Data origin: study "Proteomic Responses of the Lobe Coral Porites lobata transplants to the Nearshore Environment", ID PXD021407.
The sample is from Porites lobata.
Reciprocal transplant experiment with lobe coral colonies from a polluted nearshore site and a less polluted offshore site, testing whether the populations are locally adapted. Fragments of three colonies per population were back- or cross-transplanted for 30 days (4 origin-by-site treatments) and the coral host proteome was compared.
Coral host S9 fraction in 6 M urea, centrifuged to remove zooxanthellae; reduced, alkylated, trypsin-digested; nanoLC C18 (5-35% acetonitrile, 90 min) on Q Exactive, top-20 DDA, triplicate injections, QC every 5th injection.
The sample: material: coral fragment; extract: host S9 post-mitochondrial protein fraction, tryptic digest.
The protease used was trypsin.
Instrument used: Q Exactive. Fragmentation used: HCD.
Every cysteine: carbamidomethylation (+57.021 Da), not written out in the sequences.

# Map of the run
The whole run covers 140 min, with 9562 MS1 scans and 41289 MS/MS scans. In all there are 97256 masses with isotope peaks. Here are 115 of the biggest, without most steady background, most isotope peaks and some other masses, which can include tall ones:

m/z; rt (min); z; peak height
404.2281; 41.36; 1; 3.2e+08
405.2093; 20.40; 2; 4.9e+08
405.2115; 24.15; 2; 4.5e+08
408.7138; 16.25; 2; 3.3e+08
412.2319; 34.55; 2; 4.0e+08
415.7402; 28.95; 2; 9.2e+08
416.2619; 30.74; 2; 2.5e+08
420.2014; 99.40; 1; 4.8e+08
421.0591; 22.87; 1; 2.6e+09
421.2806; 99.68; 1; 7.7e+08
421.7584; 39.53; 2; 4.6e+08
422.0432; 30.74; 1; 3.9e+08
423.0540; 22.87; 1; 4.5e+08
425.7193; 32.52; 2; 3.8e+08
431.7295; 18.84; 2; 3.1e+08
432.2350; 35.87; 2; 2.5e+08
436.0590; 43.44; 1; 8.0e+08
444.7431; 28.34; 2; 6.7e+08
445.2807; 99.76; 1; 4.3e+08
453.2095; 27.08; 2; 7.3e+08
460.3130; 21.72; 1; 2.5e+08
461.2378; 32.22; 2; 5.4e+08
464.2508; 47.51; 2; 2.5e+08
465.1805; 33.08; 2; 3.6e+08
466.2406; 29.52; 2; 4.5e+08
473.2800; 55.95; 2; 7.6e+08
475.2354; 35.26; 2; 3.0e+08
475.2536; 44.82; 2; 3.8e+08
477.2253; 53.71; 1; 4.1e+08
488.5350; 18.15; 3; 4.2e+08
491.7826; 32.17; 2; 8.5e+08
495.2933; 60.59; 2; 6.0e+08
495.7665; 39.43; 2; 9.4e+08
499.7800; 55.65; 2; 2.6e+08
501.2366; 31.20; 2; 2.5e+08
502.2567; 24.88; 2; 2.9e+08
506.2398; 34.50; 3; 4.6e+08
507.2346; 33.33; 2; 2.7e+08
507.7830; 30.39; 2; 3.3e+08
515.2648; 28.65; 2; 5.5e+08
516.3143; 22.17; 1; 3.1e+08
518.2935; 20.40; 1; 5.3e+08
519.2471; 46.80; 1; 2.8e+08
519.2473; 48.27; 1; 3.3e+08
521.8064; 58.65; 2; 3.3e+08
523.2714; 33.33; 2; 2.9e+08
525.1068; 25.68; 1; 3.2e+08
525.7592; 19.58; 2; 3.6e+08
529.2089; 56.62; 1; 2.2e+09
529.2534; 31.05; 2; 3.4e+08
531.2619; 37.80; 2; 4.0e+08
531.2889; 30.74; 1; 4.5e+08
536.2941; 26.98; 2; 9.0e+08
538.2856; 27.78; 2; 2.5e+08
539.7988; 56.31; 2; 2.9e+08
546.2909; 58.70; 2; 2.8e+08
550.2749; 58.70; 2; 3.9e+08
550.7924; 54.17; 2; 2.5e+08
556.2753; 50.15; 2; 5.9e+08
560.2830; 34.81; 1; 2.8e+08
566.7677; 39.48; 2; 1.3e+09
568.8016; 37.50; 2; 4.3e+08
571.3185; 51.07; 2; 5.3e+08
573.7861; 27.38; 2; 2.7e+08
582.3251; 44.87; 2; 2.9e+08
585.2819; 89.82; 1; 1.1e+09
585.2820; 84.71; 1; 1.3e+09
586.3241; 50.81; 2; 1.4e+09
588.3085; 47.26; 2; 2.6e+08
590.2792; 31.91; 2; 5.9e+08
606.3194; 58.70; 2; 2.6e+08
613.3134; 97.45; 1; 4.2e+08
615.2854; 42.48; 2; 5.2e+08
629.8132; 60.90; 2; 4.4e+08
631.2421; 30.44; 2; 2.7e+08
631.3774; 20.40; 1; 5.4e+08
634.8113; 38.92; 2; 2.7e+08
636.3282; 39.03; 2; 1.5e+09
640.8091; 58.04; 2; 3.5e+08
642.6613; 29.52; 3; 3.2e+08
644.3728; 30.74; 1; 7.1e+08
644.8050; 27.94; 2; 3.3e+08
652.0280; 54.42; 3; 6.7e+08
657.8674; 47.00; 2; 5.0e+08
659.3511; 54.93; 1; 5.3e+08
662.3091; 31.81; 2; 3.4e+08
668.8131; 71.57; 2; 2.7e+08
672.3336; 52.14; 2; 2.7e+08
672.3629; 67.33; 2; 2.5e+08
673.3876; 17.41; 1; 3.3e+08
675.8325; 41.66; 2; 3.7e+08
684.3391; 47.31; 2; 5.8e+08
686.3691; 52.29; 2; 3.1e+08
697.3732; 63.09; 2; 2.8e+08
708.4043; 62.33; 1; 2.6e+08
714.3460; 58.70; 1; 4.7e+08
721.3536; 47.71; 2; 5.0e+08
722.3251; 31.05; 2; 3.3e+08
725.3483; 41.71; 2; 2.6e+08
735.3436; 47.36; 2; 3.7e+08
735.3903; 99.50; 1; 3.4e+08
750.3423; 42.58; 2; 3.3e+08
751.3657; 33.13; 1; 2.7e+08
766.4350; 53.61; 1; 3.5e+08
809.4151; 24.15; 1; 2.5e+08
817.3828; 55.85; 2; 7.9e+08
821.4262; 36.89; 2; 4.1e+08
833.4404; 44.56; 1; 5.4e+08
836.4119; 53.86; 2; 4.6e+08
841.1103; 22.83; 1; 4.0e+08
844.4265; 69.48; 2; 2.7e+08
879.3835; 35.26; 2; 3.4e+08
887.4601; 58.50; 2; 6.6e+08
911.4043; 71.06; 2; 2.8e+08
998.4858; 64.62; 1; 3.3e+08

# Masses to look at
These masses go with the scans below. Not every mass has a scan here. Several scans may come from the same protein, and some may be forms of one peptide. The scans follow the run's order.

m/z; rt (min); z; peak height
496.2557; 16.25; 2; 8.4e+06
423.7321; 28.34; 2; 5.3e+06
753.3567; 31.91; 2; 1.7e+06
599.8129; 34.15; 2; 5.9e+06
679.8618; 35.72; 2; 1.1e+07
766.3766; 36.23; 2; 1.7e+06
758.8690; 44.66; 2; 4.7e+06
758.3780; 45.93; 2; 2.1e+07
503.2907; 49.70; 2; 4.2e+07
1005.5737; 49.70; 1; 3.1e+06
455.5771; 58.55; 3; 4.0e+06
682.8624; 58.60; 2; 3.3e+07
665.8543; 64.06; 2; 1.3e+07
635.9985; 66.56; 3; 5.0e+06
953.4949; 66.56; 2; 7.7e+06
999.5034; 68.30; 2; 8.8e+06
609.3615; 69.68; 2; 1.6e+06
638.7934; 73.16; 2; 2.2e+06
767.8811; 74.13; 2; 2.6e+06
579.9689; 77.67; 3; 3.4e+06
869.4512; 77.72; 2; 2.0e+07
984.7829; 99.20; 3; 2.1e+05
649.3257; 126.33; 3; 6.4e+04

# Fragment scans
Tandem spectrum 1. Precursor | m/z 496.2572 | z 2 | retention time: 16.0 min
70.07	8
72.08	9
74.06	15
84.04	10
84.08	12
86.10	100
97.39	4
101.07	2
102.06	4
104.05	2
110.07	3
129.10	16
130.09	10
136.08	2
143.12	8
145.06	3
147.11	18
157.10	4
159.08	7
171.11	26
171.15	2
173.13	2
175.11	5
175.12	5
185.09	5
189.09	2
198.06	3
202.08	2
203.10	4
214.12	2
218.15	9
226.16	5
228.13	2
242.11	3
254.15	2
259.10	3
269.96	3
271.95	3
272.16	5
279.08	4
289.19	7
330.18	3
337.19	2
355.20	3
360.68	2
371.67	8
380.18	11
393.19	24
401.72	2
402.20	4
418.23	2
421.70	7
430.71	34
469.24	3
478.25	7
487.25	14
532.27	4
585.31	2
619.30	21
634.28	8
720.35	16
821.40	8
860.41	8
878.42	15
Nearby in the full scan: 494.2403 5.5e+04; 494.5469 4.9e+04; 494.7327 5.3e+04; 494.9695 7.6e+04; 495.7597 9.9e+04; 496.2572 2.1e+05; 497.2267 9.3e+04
Marked peaks:
74.06  imm T
84.04  imm E-18
84.08  imm K-17
86.10  imm L/I
102.06  imm E
129.10  y1-18
130.09  y1-17
143.12  a2
147.11  y1
159.08  int GT
171.11  b2
175.11  int TT-28
185.09  int TT-18
189.09  int TS
202.08  int SN
203.10  int TT
218.15  y2
254.15  b3-18
272.16  b3
289.19  y3
355.20  b4-18
360.68  y7^2
402.20  y8-18^2
418.23  y4
430.71  y9-18^2
487.25  prec-18^2
532.27  y5
619.30  y6
720.35  y7
821.40  y8
860.41  y9-18
878.42  y9
Assignment: LGTTSNEAAK (confidence 99%)

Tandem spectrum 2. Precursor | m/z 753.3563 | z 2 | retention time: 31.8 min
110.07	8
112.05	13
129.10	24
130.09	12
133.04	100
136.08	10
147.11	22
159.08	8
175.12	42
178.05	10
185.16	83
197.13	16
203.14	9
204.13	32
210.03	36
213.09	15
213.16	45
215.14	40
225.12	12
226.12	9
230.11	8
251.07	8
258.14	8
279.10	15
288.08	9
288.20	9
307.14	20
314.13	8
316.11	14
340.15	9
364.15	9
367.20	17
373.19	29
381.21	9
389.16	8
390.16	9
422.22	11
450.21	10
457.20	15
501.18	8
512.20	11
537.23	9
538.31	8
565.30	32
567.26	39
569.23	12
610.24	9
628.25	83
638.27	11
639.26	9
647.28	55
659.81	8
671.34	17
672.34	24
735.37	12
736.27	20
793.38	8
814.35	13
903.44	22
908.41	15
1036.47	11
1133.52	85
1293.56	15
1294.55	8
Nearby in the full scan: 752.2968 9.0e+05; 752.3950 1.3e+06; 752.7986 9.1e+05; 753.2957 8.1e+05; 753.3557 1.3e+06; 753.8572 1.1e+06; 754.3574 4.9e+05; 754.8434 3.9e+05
Marked peaks:
129.10  y1-18
130.09  y1-17
133.04  imm C(cam)
136.08  imm Y
147.11  y1
185.16  a2
204.13  y2
213.16  b2
367.20  y3
373.19  b3
501.18  int CPQD
565.30  y5
567.26  y10^2
569.23  int PQDNN
638.27  y11-18^2
647.28  y11^2
793.38  y7
908.41  y8
1036.47  y9
1133.52  y10
1293.56  y11
Assignment: VICPQDNNPTYGK (confidence 99%)

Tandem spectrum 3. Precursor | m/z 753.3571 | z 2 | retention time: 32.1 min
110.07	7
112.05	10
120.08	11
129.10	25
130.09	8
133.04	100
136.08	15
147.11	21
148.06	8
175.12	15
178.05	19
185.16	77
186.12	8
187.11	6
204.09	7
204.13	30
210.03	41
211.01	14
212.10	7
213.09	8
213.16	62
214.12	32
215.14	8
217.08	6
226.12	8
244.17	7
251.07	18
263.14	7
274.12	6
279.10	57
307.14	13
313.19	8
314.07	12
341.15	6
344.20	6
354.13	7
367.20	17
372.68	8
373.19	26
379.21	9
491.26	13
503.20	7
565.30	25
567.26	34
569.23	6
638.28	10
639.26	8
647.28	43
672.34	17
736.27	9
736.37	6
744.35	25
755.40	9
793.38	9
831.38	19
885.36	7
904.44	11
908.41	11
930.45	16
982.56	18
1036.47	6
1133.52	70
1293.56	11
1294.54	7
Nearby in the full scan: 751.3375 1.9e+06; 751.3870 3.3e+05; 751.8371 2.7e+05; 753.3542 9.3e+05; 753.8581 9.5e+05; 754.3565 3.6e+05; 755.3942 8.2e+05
Same precursor as scan 2 and at about the same time. Recurring here: that scan's y5, y7, y8, y9, y10, y10^2, y11 and y11^2.
Marked peaks:
129.10  y1-18
130.09  y1-17
133.04  imm C(cam)
136.08  imm Y
147.11  y1
185.16  a2
186.12  y2-18
187.11  y2-17
204.13  y2
212.10  int NP
213.16  b2
226.12  int PQ
274.12  int IC
341.15  int PQD
367.20  y3
373.19  b3
565.30  y5
567.26  y10^2
569.23  int PQDNN
638.28  y11-18^2
647.28  y11^2
744.35  prec-18^2
793.38  y7
908.41  y8
1036.47  y9
1133.52  y10
1293.56  y11
Assignment: VICPQDNNPTYGK (confidence 99%)

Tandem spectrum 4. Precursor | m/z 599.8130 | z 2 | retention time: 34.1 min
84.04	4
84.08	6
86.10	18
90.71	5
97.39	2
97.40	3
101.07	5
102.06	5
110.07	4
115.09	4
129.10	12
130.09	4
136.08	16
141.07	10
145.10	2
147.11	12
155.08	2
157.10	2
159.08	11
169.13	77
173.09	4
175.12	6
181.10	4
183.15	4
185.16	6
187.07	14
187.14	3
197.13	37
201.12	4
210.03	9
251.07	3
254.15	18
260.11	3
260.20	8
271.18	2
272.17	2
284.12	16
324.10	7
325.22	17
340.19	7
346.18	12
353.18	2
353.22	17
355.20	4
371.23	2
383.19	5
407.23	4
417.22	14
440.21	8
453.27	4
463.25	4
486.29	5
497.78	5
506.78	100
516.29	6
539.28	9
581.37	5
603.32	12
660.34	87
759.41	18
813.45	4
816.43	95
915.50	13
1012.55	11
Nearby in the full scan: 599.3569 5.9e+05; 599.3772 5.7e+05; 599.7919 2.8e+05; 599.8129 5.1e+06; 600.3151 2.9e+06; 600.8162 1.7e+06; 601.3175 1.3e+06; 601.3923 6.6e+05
Marked peaks:
84.04  imm E-18
102.06  imm E
129.10  int VG-28
157.10  int VG
159.08  a2
169.13  int PV-28
175.12  y1
187.07  b2
197.13  int PV
254.15  int PVG
284.12  b3
346.18  y4
353.22  int PVGV
355.20  a4
383.19  b4
417.22  y5
440.21  b5
497.78  y12-18^2
506.78  y12^2
516.29  y6
539.28  b6
603.32  y7
660.34  y8
759.41  y9
816.43  y10
915.50  y11
1012.55  y12
Assignment: GEPVGVGSVAGGGR (confidence 99%)

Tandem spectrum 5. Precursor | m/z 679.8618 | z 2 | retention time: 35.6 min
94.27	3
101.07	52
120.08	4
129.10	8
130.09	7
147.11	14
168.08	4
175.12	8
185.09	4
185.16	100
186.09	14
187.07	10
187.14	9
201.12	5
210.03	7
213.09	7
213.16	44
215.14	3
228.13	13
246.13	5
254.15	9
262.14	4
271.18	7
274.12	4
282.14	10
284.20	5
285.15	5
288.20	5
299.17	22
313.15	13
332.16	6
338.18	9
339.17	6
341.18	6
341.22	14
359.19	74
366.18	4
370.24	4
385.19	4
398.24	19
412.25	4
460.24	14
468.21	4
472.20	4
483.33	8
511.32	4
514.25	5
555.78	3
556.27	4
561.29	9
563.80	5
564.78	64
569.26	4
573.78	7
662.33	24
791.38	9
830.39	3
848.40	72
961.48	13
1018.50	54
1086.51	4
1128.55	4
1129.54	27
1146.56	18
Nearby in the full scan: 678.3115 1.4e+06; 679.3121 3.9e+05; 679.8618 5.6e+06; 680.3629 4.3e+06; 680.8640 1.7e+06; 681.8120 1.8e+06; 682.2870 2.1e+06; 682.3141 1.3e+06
Marked peaks:
101.07  imm Q
129.10  y1-18
130.09  y1-17
147.11  y1
185.09  int PD-28
185.16  a2
186.09  int QG
187.07  int GE
213.09  int PD
213.16  b2
228.13  int VQ
262.14  y2
285.15  int VQG
299.17  int QGI
341.18  y3-18
341.22  b3
359.19  y3
370.24  a4
398.24  b4
460.24  y4
483.33  a5
511.32  b5
561.29  y5
564.78  y11-18^2
573.78  y11^2
662.33  y6
791.38  y7
830.39  y8-18
848.40  y8
961.48  y9
1018.50  y10
1128.55  y11-18
1129.54  y11-17
1146.56  y11
Assignment: LVQGIGETTTPDK (confidence 99%)

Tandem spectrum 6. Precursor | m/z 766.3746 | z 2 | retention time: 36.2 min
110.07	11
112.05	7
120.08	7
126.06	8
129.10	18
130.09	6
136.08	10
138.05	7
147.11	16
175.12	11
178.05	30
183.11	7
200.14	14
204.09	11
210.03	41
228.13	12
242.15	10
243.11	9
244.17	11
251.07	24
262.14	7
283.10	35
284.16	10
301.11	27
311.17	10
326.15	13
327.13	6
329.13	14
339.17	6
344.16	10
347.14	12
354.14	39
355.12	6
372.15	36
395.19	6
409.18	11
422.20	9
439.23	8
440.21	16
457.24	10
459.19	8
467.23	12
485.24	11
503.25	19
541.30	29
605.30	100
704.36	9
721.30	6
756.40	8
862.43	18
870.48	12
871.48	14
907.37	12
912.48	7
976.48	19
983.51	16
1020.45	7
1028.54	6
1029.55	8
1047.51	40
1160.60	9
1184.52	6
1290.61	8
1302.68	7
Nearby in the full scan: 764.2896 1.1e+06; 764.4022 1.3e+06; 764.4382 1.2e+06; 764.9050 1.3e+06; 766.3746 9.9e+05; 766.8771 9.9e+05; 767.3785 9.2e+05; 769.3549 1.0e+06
Marked peaks:
129.10  y1-18
130.09  y1-17
147.11  y1
243.11  int GNA
262.14  y2
283.10  b3-18
301.11  b3
344.16  a4
354.14  b4-18
355.12  b4-17
372.15  b4
409.18  y3
457.24  a5
459.19  int PVM(ox)D
467.23  b5-18
485.24  b5
541.30  y5-64
605.30  y5
704.36  y6
862.43  y8
912.48  y9-64
976.48  y9
983.51  y10-64
1047.51  y10
1160.60  y11
Assignment: EGNAIANGTVPVM(ox)DK (confidence 99%)

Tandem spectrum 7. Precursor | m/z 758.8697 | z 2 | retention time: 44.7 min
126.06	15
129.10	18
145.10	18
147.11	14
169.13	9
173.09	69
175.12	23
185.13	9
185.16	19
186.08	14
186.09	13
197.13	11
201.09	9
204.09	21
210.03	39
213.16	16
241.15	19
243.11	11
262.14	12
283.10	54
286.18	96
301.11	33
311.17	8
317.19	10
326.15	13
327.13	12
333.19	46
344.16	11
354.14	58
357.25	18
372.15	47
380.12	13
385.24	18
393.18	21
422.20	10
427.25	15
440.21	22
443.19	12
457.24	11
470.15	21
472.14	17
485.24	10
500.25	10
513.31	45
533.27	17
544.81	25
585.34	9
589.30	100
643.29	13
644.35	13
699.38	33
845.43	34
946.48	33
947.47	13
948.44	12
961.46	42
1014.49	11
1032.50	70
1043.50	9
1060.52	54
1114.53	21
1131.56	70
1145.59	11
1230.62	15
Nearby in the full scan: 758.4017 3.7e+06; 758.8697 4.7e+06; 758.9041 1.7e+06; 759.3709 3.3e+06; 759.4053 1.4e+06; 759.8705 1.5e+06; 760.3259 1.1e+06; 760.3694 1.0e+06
Against scan 6, the neutral mass is about 15.01 Da lighter. The peaks in common include that scan's b3, b4, b5, y1 and y2. Shifted by that mass: that scan's y9 to 961.46, y10 to 1032.50, y11 to 1145.59.
Marked peaks:
129.10  y1-18
147.11  y1
243.11  int GNA
262.14  y2
283.10  b3-18
301.11  b3
344.16  a4
354.14  b4-18
372.15  b4
393.18  y3
443.19  int PVMD
457.24  a5
485.24  b5
589.30  y5
961.46  y9
1014.49  y10-18
1032.50  y10
1145.59  y11
Assignment: EGNAIAN(deam)GTVPVMDK (confidence 95%)

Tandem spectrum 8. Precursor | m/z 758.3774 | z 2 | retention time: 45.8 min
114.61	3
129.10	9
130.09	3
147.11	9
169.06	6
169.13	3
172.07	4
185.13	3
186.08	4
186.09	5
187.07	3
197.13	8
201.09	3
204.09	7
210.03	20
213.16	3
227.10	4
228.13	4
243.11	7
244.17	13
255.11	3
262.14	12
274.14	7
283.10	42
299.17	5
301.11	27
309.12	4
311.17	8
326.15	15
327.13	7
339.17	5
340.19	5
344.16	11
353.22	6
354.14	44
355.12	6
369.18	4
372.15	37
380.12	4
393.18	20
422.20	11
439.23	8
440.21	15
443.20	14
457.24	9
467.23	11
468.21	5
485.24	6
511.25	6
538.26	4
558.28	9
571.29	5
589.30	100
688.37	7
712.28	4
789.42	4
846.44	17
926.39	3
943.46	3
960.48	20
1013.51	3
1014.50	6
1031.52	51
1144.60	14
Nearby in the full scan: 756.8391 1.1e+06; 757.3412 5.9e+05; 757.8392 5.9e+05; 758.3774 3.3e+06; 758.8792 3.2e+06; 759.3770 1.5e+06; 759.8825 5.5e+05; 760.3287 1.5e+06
Against scan 7, the neutral mass is about 0.98 Da lighter. Recurring here: that scan's b3, b4, b5, y1, y2, y3 and y5. Shifted by that mass: that scan's y9 to 960.48, y10 to 1031.52, y11 to 1144.60.
Marked peaks:
129.10  y1-18
130.09  y1-17
147.11  y1
169.06  b2-18
169.13  int VP-28
172.07  int GN
185.13  int AI
186.09  int NA
187.07  b2
197.13  int VP
243.11  int GNA
262.14  y2
283.10  b3-18
299.17  int NAI
301.11  b3
344.16  a4
354.14  b4-18
355.12  b4-17
372.15  b4
393.18  y3
443.20  int PVMD
457.24  a5
467.23  b5-18
468.21  b5-17
485.24  b5
538.26  b6-18
571.29  y5-18
589.30  y5
688.37  y6
789.42  y7
846.44  y8
943.46  y9-17
960.48  y9
1013.51  y10-18
1014.50  y10-17
1031.52  y10
1144.60  y11
Assignment: EGNAIANGTVPVMDK (confidence 99%)

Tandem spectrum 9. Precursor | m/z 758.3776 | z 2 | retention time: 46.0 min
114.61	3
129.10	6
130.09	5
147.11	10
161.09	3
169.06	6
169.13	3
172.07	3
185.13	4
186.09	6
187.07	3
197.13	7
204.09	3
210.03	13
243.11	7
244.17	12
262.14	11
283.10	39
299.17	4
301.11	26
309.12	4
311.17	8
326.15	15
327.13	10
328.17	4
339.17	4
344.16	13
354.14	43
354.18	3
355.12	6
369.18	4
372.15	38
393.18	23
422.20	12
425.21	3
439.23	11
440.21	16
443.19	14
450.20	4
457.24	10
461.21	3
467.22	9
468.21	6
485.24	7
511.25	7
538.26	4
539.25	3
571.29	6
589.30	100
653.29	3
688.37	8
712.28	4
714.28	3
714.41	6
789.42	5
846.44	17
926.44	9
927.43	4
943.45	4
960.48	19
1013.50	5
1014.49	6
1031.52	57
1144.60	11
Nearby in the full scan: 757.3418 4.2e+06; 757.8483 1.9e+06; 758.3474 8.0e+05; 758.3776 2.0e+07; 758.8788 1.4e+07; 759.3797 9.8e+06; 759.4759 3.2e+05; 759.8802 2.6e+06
Same precursor as scan 8 and at about the same time. The peaks in common include that scan's y3, y5, y6, y7, y8, y9, y10 and y11.
Marked peaks:
129.10  y1-18
130.09  y1-17
147.11  y1
169.06  b2-18
169.13  int VP-28
172.07  int GN
185.13  int AI
186.09  int NA
187.07  b2
197.13  int VP
243.11  int GNA
262.14  y2
283.10  b3-18
299.17  int NAI
301.11  b3
328.17  int PVM
344.16  a4
354.14  b4-18
355.12  b4-17
372.15  b4
393.18  y3
443.19  int PVMD
457.24  a5
467.22  b5-18
468.21  b5-17
485.24  b5
538.26  b6-18
539.25  b6-17
571.29  y5-18
589.30  y5
653.29  b7-17
688.37  y6
789.42  y7
846.44  y8
943.45  y9-17
960.48  y9
1013.50  y10-18
1014.49  y10-17
1031.52  y10
1144.60  y11
Assignment: EGNAIANGTVPVMDK (confidence 99%)

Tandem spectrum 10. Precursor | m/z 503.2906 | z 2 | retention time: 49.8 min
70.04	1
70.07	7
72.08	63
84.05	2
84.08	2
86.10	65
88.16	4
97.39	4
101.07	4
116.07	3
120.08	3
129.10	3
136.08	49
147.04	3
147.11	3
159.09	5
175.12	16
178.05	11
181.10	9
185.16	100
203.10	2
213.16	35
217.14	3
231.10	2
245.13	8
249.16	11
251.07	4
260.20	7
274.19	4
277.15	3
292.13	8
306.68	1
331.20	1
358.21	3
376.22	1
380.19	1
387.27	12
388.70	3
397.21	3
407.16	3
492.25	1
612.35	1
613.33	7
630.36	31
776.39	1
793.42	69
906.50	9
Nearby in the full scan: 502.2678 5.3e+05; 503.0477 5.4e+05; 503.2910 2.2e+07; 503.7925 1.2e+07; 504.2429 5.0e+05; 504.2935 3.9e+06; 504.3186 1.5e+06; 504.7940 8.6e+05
Marked peaks:
72.08  imm V
84.05  imm Q-17
86.10  imm L/I
101.07  imm Q
136.08  imm Y
175.12  y1
185.16  a2
213.16  b2
249.16  int LY-28
274.19  y2
277.15  int LY
292.13  int YQ
306.68  y5-18^2
358.21  b3-18
376.22  b3
387.27  y3
388.70  y6-17^2
397.21  y6^2
407.16  int YQD
612.35  y5-18
613.33  y5-17
630.36  y5
776.39  y6-17
793.42  y6
906.50  y7
Assignment: VLYQDIVR (confidence 98%)

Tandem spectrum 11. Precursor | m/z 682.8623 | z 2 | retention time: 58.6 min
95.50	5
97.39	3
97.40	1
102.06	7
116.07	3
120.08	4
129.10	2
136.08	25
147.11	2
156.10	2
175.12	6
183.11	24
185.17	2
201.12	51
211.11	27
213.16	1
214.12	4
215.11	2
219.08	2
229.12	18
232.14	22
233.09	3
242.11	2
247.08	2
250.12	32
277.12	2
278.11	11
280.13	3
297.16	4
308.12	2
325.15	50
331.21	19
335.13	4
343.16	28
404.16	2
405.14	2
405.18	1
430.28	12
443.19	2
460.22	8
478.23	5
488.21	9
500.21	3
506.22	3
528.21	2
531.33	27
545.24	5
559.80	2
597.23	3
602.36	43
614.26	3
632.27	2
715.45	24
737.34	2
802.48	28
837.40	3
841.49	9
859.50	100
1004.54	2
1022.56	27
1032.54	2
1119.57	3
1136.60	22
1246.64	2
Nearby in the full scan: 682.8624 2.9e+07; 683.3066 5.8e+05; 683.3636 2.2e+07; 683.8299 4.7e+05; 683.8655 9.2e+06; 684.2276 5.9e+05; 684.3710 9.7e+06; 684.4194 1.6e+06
Marked peaks:
102.06  a1
136.08  imm Y
175.12  y1
201.12  a2
211.11  b2-18
214.12  int VN
215.11  y2-17
229.12  b2
232.14  y2
250.12  int NY-28
278.11  int NY
308.12  int YGS
325.15  b3-18
331.21  y3
335.13  int NYG
343.16  b3
430.28  y4
478.23  a4
488.21  b4-18
506.22  b4
531.33  y5
545.24  b5-18
559.80  y11-18^2
602.36  y6
632.27  b6-18
715.45  y7
802.48  y8
841.49  y9-18
859.50  y9
1004.54  y10-18
1022.56  y10
1119.57  y11-17
1136.60  y11
Assignment: EVNYGSLATVVGR (confidence 99%)

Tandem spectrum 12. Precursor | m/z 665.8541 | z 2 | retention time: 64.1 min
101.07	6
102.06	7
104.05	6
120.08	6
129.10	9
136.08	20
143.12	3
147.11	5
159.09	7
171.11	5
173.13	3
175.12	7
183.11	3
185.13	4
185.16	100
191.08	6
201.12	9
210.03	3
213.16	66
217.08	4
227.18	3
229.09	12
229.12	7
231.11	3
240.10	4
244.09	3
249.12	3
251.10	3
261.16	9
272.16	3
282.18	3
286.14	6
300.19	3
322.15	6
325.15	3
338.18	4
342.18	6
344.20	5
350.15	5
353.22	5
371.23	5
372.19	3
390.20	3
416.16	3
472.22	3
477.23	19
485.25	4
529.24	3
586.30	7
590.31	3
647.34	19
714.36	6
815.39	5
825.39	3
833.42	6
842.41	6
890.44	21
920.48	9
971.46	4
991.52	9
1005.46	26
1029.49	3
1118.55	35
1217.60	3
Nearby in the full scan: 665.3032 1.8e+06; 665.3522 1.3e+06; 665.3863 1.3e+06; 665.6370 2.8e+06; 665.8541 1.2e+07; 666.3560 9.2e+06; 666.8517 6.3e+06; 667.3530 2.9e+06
Marked peaks:
102.06  imm E
129.10  y1-18
143.12  int GI-28
147.11  y1
159.09  imm W
171.11  int GI
173.13  int IS-28
183.11  int IS-18
185.16  a2
201.12  int IS
213.16  b2
217.08  int SE
229.12  int ID
244.09  int EN
261.16  y2
286.14  int IDG
372.19  y3-18
390.20  y3
416.16  int DGWG
472.22  int IDGW
477.23  y4
590.31  y5
647.34  y6
833.42  y7
890.44  y8
1005.46  y9
1118.55  y10
Assignment: IVIDGWGISENK (confidence 99%)

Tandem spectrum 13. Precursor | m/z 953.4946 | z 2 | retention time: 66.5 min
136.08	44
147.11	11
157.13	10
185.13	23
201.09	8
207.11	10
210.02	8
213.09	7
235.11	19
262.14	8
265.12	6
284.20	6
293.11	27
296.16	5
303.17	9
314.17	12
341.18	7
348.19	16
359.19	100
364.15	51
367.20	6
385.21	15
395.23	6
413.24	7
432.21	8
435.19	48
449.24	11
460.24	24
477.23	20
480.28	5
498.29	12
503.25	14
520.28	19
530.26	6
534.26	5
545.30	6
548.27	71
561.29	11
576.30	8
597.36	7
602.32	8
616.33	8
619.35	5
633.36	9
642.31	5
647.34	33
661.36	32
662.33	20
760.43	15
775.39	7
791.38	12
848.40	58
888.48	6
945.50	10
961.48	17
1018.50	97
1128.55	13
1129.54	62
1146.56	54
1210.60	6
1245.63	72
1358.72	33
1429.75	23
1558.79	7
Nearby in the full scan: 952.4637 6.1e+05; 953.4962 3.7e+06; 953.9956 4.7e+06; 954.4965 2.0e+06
Relative to scan 5, this peptide measures about 547.27 Da heavier. The peaks in common include that scan's y4, y5, y6, y7, y8, y9, y10 and y11. Moved by the same mass: that scan's b2 to 760.43 (b7 here), b3 to 888.48 (b8 here), b4 to 945.50 (b9 here).
Marked peaks:
136.08  imm Y
147.11  y1
157.13  a2
185.13  b2
201.09  int EA
207.11  int AY-28
213.09  int PD
235.11  int AY
262.14  y2
265.12  int YE-28
284.20  int ALV
293.11  int YE
296.16  int EAL-18
314.17  int EAL
341.18  y3-18
348.19  b3
359.19  y3
364.15  int AYE
413.24  int EALV
435.19  int AYEA
449.24  a4
460.24  y4
477.23  b4
520.28  a5
530.26  b5-18
548.27  b5
561.29  y5
633.36  a6
661.36  b6
662.33  y6
760.43  b7
791.38  y7
848.40  y8
888.48  b8
945.50  b9
961.48  y9
1018.50  y10
1128.55  y11-18
1129.54  y11-17
1146.56  y11
1245.63  y12
1358.72  y13
1429.75  y14
1558.79  y15
Assignment: IAYEALVQGIGETTTPDK (confidence 99%)

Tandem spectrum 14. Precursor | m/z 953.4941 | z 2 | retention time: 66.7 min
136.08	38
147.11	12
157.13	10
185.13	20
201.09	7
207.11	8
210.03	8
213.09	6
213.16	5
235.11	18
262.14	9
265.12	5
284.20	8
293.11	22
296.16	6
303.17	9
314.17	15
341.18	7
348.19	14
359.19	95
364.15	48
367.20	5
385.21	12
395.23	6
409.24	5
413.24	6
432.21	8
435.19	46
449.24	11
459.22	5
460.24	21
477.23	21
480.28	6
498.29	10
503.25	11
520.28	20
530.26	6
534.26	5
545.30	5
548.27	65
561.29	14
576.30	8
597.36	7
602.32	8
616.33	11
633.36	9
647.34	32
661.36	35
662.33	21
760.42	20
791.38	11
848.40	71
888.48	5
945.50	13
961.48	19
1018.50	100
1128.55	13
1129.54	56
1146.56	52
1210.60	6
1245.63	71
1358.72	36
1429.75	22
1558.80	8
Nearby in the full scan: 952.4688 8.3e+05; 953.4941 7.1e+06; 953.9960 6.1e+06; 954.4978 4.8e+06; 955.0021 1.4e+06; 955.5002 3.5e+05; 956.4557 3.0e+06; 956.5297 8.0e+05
The same precursor as scan 13 and at about the same time. Shared peaks include that scan's y8, y9, y10, y11, y12, y13, y14 and y15.
Marked peaks:
136.08  imm Y
147.11  y1
157.13  a2
185.13  b2
201.09  int EA
207.11  int AY-28
213.09  int PD
213.16  int LV
235.11  int AY
262.14  y2
265.12  int YE-28
284.20  int ALV
293.11  int YE
296.16  int EAL-18
314.17  int EAL
341.18  y3-18
348.19  b3
359.19  y3
364.15  int AYE
413.24  int EALV
435.19  int AYEA
449.24  a4
459.22  b4-18
460.24  y4
477.23  b4
520.28  a5
530.26  b5-18
548.27  b5
561.29  y5
633.36  a6
661.36  b6
662.33  y6
760.42  b7
791.38  y7
848.40  y8
888.48  b8
945.50  b9
961.48  y9
1018.50  y10
1128.55  y11-18
1129.54  y11-17
1146.56  y11
1245.63  y12
1358.72  y13
1429.75  y14
1558.80  y15
Assignment: IAYEALVQGIGETTTPDK (confidence 99%)

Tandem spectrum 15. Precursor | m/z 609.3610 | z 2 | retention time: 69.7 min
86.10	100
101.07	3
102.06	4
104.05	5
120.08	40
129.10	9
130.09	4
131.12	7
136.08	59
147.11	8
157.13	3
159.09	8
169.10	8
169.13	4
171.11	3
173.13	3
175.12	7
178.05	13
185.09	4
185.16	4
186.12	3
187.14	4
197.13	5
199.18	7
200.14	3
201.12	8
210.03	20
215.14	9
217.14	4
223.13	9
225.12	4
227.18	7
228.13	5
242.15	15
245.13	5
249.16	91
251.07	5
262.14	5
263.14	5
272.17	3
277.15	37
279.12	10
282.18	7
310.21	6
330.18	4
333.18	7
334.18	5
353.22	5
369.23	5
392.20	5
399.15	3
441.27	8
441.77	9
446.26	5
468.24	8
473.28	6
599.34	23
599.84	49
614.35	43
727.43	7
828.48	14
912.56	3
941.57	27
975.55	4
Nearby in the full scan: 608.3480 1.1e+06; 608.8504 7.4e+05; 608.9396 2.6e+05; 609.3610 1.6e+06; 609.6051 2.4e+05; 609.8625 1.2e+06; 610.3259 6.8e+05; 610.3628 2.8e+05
Marked peaks:
86.10  imm L/I
129.10  y1-18
130.09  y1-17
136.08  imm Y
147.11  y1
169.10  int PA
187.14  int LT-28
197.13  int LT-18
199.18  int IL-28
215.14  int LT
227.18  int IL
249.16  a2
262.14  y2
277.15  b2
282.18  int IPA
333.18  y3
353.22  int PAIA
446.26  y4
468.24  int PAIAD
473.28  b4-18
614.35  y6
727.43  y7
828.48  y8
941.57  y9
Assignment: YILTIPAIADK (confidence 99%)

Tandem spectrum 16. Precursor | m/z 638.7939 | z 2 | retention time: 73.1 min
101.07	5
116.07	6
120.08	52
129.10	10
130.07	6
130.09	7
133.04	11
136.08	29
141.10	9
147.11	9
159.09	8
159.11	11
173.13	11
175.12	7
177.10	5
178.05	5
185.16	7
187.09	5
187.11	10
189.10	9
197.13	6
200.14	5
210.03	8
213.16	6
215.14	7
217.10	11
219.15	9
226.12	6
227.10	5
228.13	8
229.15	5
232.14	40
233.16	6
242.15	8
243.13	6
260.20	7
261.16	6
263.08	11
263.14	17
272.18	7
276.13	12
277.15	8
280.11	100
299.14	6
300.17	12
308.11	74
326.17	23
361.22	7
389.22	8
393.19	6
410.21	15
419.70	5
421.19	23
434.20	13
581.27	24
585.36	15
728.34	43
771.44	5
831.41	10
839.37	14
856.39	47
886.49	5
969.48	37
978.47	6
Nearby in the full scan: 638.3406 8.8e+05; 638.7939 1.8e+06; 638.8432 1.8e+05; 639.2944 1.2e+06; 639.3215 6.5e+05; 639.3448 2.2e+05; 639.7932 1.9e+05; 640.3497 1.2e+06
Marked peaks:
101.07  imm Q
120.08  imm F
133.04  a1
175.12  y1
232.14  y2
233.16  int FI-28
242.15  int IQ
261.16  int FI
276.13  int QF
280.11  a2
308.11  b2
389.22  int FIQ
393.19  a3
419.70  y7-18^2
421.19  b3
434.20  y4
581.27  y5
728.34  y6
839.37  y7-17
856.39  y7
969.48  y8
Assignment: CFIQFFSDGR (confidence 99%)

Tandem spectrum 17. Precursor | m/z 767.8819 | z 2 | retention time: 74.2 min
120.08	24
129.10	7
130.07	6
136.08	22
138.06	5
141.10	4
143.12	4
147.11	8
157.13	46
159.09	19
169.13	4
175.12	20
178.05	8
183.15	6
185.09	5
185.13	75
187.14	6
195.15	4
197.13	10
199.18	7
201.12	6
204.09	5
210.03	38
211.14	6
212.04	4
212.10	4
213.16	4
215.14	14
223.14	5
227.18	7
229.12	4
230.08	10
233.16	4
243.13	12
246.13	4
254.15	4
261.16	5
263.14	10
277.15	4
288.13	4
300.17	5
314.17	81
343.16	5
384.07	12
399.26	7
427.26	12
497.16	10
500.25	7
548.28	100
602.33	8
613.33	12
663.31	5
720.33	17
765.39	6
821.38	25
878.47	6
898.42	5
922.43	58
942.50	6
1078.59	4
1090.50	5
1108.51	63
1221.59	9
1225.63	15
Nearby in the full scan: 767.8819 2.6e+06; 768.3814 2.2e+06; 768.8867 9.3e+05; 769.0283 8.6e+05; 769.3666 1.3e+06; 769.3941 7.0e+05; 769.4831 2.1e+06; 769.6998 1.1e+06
Marked peaks:
120.08  imm F
157.13  a2
159.09  imm W
175.12  y1
185.13  b2
215.14  int LE-28
243.13  int LE
288.13  int WT
300.17  int IW
314.17  b3
399.26  a4
427.26  b4
548.28  y4
613.33  b5
663.31  y5
720.33  y6
821.38  y7
922.43  y8
1090.50  y9-18
1108.51  y9
1221.59  y10
Assignment: ALEIWTTGDPFER (confidence 99%)

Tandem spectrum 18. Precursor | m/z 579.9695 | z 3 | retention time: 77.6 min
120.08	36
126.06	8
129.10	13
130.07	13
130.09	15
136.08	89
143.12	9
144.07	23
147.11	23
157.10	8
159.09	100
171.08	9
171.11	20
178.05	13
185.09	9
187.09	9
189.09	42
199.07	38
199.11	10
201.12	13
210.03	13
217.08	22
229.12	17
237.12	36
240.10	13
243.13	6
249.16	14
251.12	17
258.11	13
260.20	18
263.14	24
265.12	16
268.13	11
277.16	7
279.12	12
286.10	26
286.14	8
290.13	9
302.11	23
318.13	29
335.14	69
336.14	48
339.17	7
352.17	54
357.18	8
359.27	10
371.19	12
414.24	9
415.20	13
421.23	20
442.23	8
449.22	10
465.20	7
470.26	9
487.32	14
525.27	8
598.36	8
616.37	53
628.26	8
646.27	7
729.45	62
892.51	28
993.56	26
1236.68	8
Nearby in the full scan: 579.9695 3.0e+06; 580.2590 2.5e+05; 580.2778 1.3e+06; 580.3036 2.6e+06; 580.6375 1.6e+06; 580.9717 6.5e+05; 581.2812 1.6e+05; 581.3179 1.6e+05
Marked peaks:
129.10  y1-18
130.09  y1-17
136.08  imm Y
147.11  y1
189.09  a2
199.07  b2-18
217.08  b2
260.20  y2
268.13  int TSP-18
286.10  b3-18
286.14  int TSP
339.17  int EQV-18
357.18  int EQV
359.27  y3
371.19  int IEQ
442.23  int PTSGV
470.26  int IEQV
487.32  y4
598.36  y5-18
616.37  y5
628.26  b7-18
646.27  b7
729.45  y6
892.51  y7
993.56  y8
1236.68  y11
Assignment: DTSPTSGVTYIEQVLK (confidence 99%)

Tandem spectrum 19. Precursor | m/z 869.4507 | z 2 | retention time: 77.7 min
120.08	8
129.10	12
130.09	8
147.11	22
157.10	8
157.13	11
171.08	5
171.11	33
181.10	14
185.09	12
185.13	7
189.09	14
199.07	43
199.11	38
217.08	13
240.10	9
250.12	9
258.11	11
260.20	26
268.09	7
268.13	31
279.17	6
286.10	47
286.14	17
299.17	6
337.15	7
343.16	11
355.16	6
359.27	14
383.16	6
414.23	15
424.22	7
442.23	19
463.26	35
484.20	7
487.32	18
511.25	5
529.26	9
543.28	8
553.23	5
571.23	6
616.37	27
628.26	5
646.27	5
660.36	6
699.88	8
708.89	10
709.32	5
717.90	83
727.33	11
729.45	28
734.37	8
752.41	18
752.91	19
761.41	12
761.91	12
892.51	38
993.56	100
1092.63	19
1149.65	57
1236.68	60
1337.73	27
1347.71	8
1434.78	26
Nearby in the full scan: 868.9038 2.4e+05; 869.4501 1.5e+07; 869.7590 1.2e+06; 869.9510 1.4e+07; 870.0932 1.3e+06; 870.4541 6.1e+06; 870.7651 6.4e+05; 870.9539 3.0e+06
Same neutral mass as scan 18, at another charge and at about the same time. Recurring here: that scan's y2, y3, y4, y5, y6, y7, y8 and y11.
Marked peaks:
129.10  y1-18
130.09  y1-17
147.11  y1
157.10  int GV
171.11  int PT-28
181.10  int PT-18
185.09  int SP
189.09  a2
199.07  b2-18
199.11  int PT
217.08  b2
240.10  int EQ-18
258.11  int EQ
260.20  y2
268.13  int TSP-18
286.10  b3-18
286.14  int TSP
343.16  int PTSG
359.27  y3
383.16  b4-18
442.23  int PTSGV
484.20  b5-18
487.32  y4
543.28  int PTSGVT
571.23  b6-18
616.37  y5
628.26  b7-18
646.27  b7
660.36  y12-18^2
708.89  y13-18^2
717.90  y13^2
727.33  b8-18
729.45  y6
752.41  y14-18^2
752.91  y14-18^2 isotope
761.41  y14^2
761.91  y14^2 isotope
892.51  y7
993.56  y8
1092.63  y9
1149.65  y10
1236.68  y11
1337.73  y12
1434.78  y13
Assignment: DTSPTSGVTYIEQVLK (confidence 99%)

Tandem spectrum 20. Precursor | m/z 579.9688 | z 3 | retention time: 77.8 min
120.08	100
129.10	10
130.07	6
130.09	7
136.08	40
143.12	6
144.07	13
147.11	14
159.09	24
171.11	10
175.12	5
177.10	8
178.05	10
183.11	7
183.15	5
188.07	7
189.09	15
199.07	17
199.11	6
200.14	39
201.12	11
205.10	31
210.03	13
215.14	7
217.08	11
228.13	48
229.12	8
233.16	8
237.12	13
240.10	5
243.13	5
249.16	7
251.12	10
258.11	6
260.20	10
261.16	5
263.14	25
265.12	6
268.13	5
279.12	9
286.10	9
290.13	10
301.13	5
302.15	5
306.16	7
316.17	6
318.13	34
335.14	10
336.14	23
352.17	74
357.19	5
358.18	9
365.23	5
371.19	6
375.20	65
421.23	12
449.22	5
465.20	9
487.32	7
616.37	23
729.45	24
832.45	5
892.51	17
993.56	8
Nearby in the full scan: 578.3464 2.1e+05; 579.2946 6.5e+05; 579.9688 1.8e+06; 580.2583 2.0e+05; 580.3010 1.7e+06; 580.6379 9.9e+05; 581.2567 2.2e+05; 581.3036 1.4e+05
The same precursor as scan 18 and at about the same time. Shared peaks include that scan's b2, y1, y2, y4, y5, y6, y7 and y8.
Marked peaks:
129.10  y1-18
130.09  y1-17
136.08  imm Y
147.11  y1
189.09  a2
199.07  b2-18
217.08  b2
260.20  y2
286.10  b3-18
365.23  y6^2
371.19  int IEQ
487.32  y4
616.37  y5
729.45  y6
892.51  y7
993.56  y8
Assignment: DTSPTSGVTYIEQVLK (confidence 99%)

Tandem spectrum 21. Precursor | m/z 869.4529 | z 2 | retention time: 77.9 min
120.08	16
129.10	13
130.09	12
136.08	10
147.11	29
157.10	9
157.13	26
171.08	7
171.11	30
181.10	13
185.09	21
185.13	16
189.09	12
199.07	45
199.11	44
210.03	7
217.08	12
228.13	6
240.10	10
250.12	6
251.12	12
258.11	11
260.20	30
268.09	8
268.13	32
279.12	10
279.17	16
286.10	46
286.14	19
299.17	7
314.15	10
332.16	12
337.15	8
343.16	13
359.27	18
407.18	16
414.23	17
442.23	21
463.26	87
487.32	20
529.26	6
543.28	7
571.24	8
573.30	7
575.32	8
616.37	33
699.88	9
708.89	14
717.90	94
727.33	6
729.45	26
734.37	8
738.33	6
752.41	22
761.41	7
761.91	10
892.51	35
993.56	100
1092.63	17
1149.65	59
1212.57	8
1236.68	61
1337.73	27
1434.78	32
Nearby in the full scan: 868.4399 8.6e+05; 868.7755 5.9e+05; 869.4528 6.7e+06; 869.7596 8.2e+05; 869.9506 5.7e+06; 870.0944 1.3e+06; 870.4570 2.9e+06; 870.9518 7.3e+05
The same precursor as scan 19 and at about the same time. Recurring here: scan 19's y8, y9, y10, y11, y12, y13, y13^2 and y14^2.
Marked peaks:
129.10  y1-18
130.09  y1-17
136.08  imm Y
147.11  y1
157.10  int GV
171.11  int PT-28
181.10  int PT-18
185.09  int SP
189.09  a2
199.07  b2-18
199.11  int PT
217.08  b2
228.13  int QV
240.10  int EQ-18
258.11  int EQ
260.20  y2
268.13  int TSP-18
286.10  b3-18
286.14  int TSP
343.16  int PTSG
359.27  y3
442.23  int PTSGV
487.32  y4
543.28  int PTSGVT
571.24  b6-18
616.37  y5
708.89  y13-18^2
717.90  y13^2
727.33  b8-18
729.45  y6
752.41  y14-18^2
761.41  y14^2
761.91  y14^2 isotope
892.51  y7
993.56  y8
1092.63  y9
1149.65  y10
1236.68  y11
1337.73  y12
1434.78  y13
Assignment: DTSPTSGVTYIEQVLK (confidence 99%)

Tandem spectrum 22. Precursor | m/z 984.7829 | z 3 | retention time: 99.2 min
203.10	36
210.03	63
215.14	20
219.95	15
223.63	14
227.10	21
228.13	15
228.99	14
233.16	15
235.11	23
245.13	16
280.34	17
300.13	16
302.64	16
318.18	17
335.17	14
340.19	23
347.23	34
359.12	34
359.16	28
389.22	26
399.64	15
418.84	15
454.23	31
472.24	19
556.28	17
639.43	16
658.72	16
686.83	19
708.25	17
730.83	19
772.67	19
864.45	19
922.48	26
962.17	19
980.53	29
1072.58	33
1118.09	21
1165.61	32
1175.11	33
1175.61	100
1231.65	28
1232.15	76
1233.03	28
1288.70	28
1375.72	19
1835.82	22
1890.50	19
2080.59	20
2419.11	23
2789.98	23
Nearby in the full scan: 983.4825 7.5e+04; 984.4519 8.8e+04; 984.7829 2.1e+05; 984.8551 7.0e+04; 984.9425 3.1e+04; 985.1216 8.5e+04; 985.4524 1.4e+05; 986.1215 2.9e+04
Marked peaks: none made
Assignment: no confident match

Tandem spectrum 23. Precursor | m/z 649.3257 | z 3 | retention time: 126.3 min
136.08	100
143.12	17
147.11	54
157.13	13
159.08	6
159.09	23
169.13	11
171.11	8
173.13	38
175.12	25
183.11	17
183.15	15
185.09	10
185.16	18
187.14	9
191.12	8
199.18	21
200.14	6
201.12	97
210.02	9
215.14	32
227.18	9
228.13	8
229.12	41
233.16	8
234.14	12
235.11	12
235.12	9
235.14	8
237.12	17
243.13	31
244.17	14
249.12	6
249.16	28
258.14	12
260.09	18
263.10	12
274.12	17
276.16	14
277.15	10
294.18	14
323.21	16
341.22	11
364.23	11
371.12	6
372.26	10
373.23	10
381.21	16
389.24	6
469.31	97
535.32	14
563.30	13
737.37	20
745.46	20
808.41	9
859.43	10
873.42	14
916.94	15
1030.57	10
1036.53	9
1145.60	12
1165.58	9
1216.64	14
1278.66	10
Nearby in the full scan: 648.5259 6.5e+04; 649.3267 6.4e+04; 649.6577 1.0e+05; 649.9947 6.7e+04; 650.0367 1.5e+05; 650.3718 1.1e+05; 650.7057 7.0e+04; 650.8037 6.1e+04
Marked peaks: none made
Assignment: not identified

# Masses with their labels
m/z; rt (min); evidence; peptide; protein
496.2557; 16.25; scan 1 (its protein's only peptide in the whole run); LGTTSNEAAK; Tetratricopeptide repeat protein 38 (A0ABN8RNC4) (rests on one peptide)
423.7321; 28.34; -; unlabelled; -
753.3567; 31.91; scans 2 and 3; VICPQDNNPTYGK; Uncharacterized protein (A0ABN8P814)
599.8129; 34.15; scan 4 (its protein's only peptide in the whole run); GEPVGVGSVAGGGR; histidine--tRNA ligase (A0ABN8PQJ5) (rests on one peptide)
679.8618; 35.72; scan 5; LVQGIGETTTPDK; phosphoglycerate mutase (2,3-diphosphoglycerate-independent) (A0ABN8NUB7)
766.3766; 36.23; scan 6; EGNAIANGTVPVM(ox)DK; phosphoglycerate mutase (2,3-diphosphoglycerate-independent) (A0ABN8NUB7)
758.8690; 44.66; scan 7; EGNAIAN(deam)GTVPVMDK; phosphoglycerate mutase (2,3-diphosphoglycerate-independent) (A0ABN8NUB7)
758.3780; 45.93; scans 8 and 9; EGNAIANGTVPVMDK; phosphoglycerate mutase (2,3-diphosphoglycerate-independent) (A0ABN8NUB7)
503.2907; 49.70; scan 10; VLYQDIVR; phosphoglycerate mutase (2,3-diphosphoglycerate-independent) (A0ABN8NUB7)
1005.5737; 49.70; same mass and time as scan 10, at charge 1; VLYQDIVR; phosphoglycerate mutase (2,3-diphosphoglycerate-independent) (A0ABN8NUB7)
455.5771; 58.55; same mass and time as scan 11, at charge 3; EVNYGSLATVVGR; phosphoglycerate mutase (2,3-diphosphoglycerate-independent) (A0ABN8NUB7)
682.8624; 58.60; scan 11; EVNYGSLATVVGR; phosphoglycerate mutase (2,3-diphosphoglycerate-independent) (A0ABN8NUB7)
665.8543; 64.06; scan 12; IVIDGWGISENK; phosphoglycerate mutase (2,3-diphosphoglycerate-independent) (A0ABN8NUB7)
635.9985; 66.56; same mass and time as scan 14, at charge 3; IAYEALVQGIGETTTPDK; phosphoglycerate mutase (2,3-diphosphoglycerate-independent) (A0ABN8NUB7)
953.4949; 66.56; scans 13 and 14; IAYEALVQGIGETTTPDK; phosphoglycerate mutase (2,3-diphosphoglycerate-independent) (A0ABN8NUB7)
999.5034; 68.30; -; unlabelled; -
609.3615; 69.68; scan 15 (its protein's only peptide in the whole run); YILTIPAIADK; 4-coumarate--CoA ligase (A0ABN8QL33) (rests on one peptide)
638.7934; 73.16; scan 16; CFIQFFSDGR; phosphoglycerate mutase (2,3-diphosphoglycerate-independent) (A0ABN8NUB7)
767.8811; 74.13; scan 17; ALEIWTTGDPFER; Uncharacterized protein (A0ABN8P814)
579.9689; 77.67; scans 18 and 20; DTSPTSGVTYIEQVLK; phosphoglycerate mutase (2,3-diphosphoglycerate-independent) (A0ABN8NUB7)
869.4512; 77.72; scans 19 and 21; DTSPTSGVTYIEQVLK; phosphoglycerate mutase (2,3-diphosphoglycerate-independent) (A0ABN8NUB7)
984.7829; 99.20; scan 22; unlabelled; -
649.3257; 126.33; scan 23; unlabelled; -

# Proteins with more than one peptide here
- Scans 2, 3 and 17: 2 peptides of Uncharacterized protein (PLOB_00035878, A0ABN8P814). These scans cover residues 263-275 and 1771-1783 of its 1866 residues.
- Scans 5, 6, 7, 8, 9, 10, 11, 12, 13, 14, 16, 18, 19, 20 and 21: 8 peptides of phosphoglycerate mutase (2,3-diphosphoglycerate-independent) (PLOB_00025406, A0ABN8NUB7). These scans cover residues 11-37, 78-85, 148-173, 177-189 and 204-221 of its 515 residues.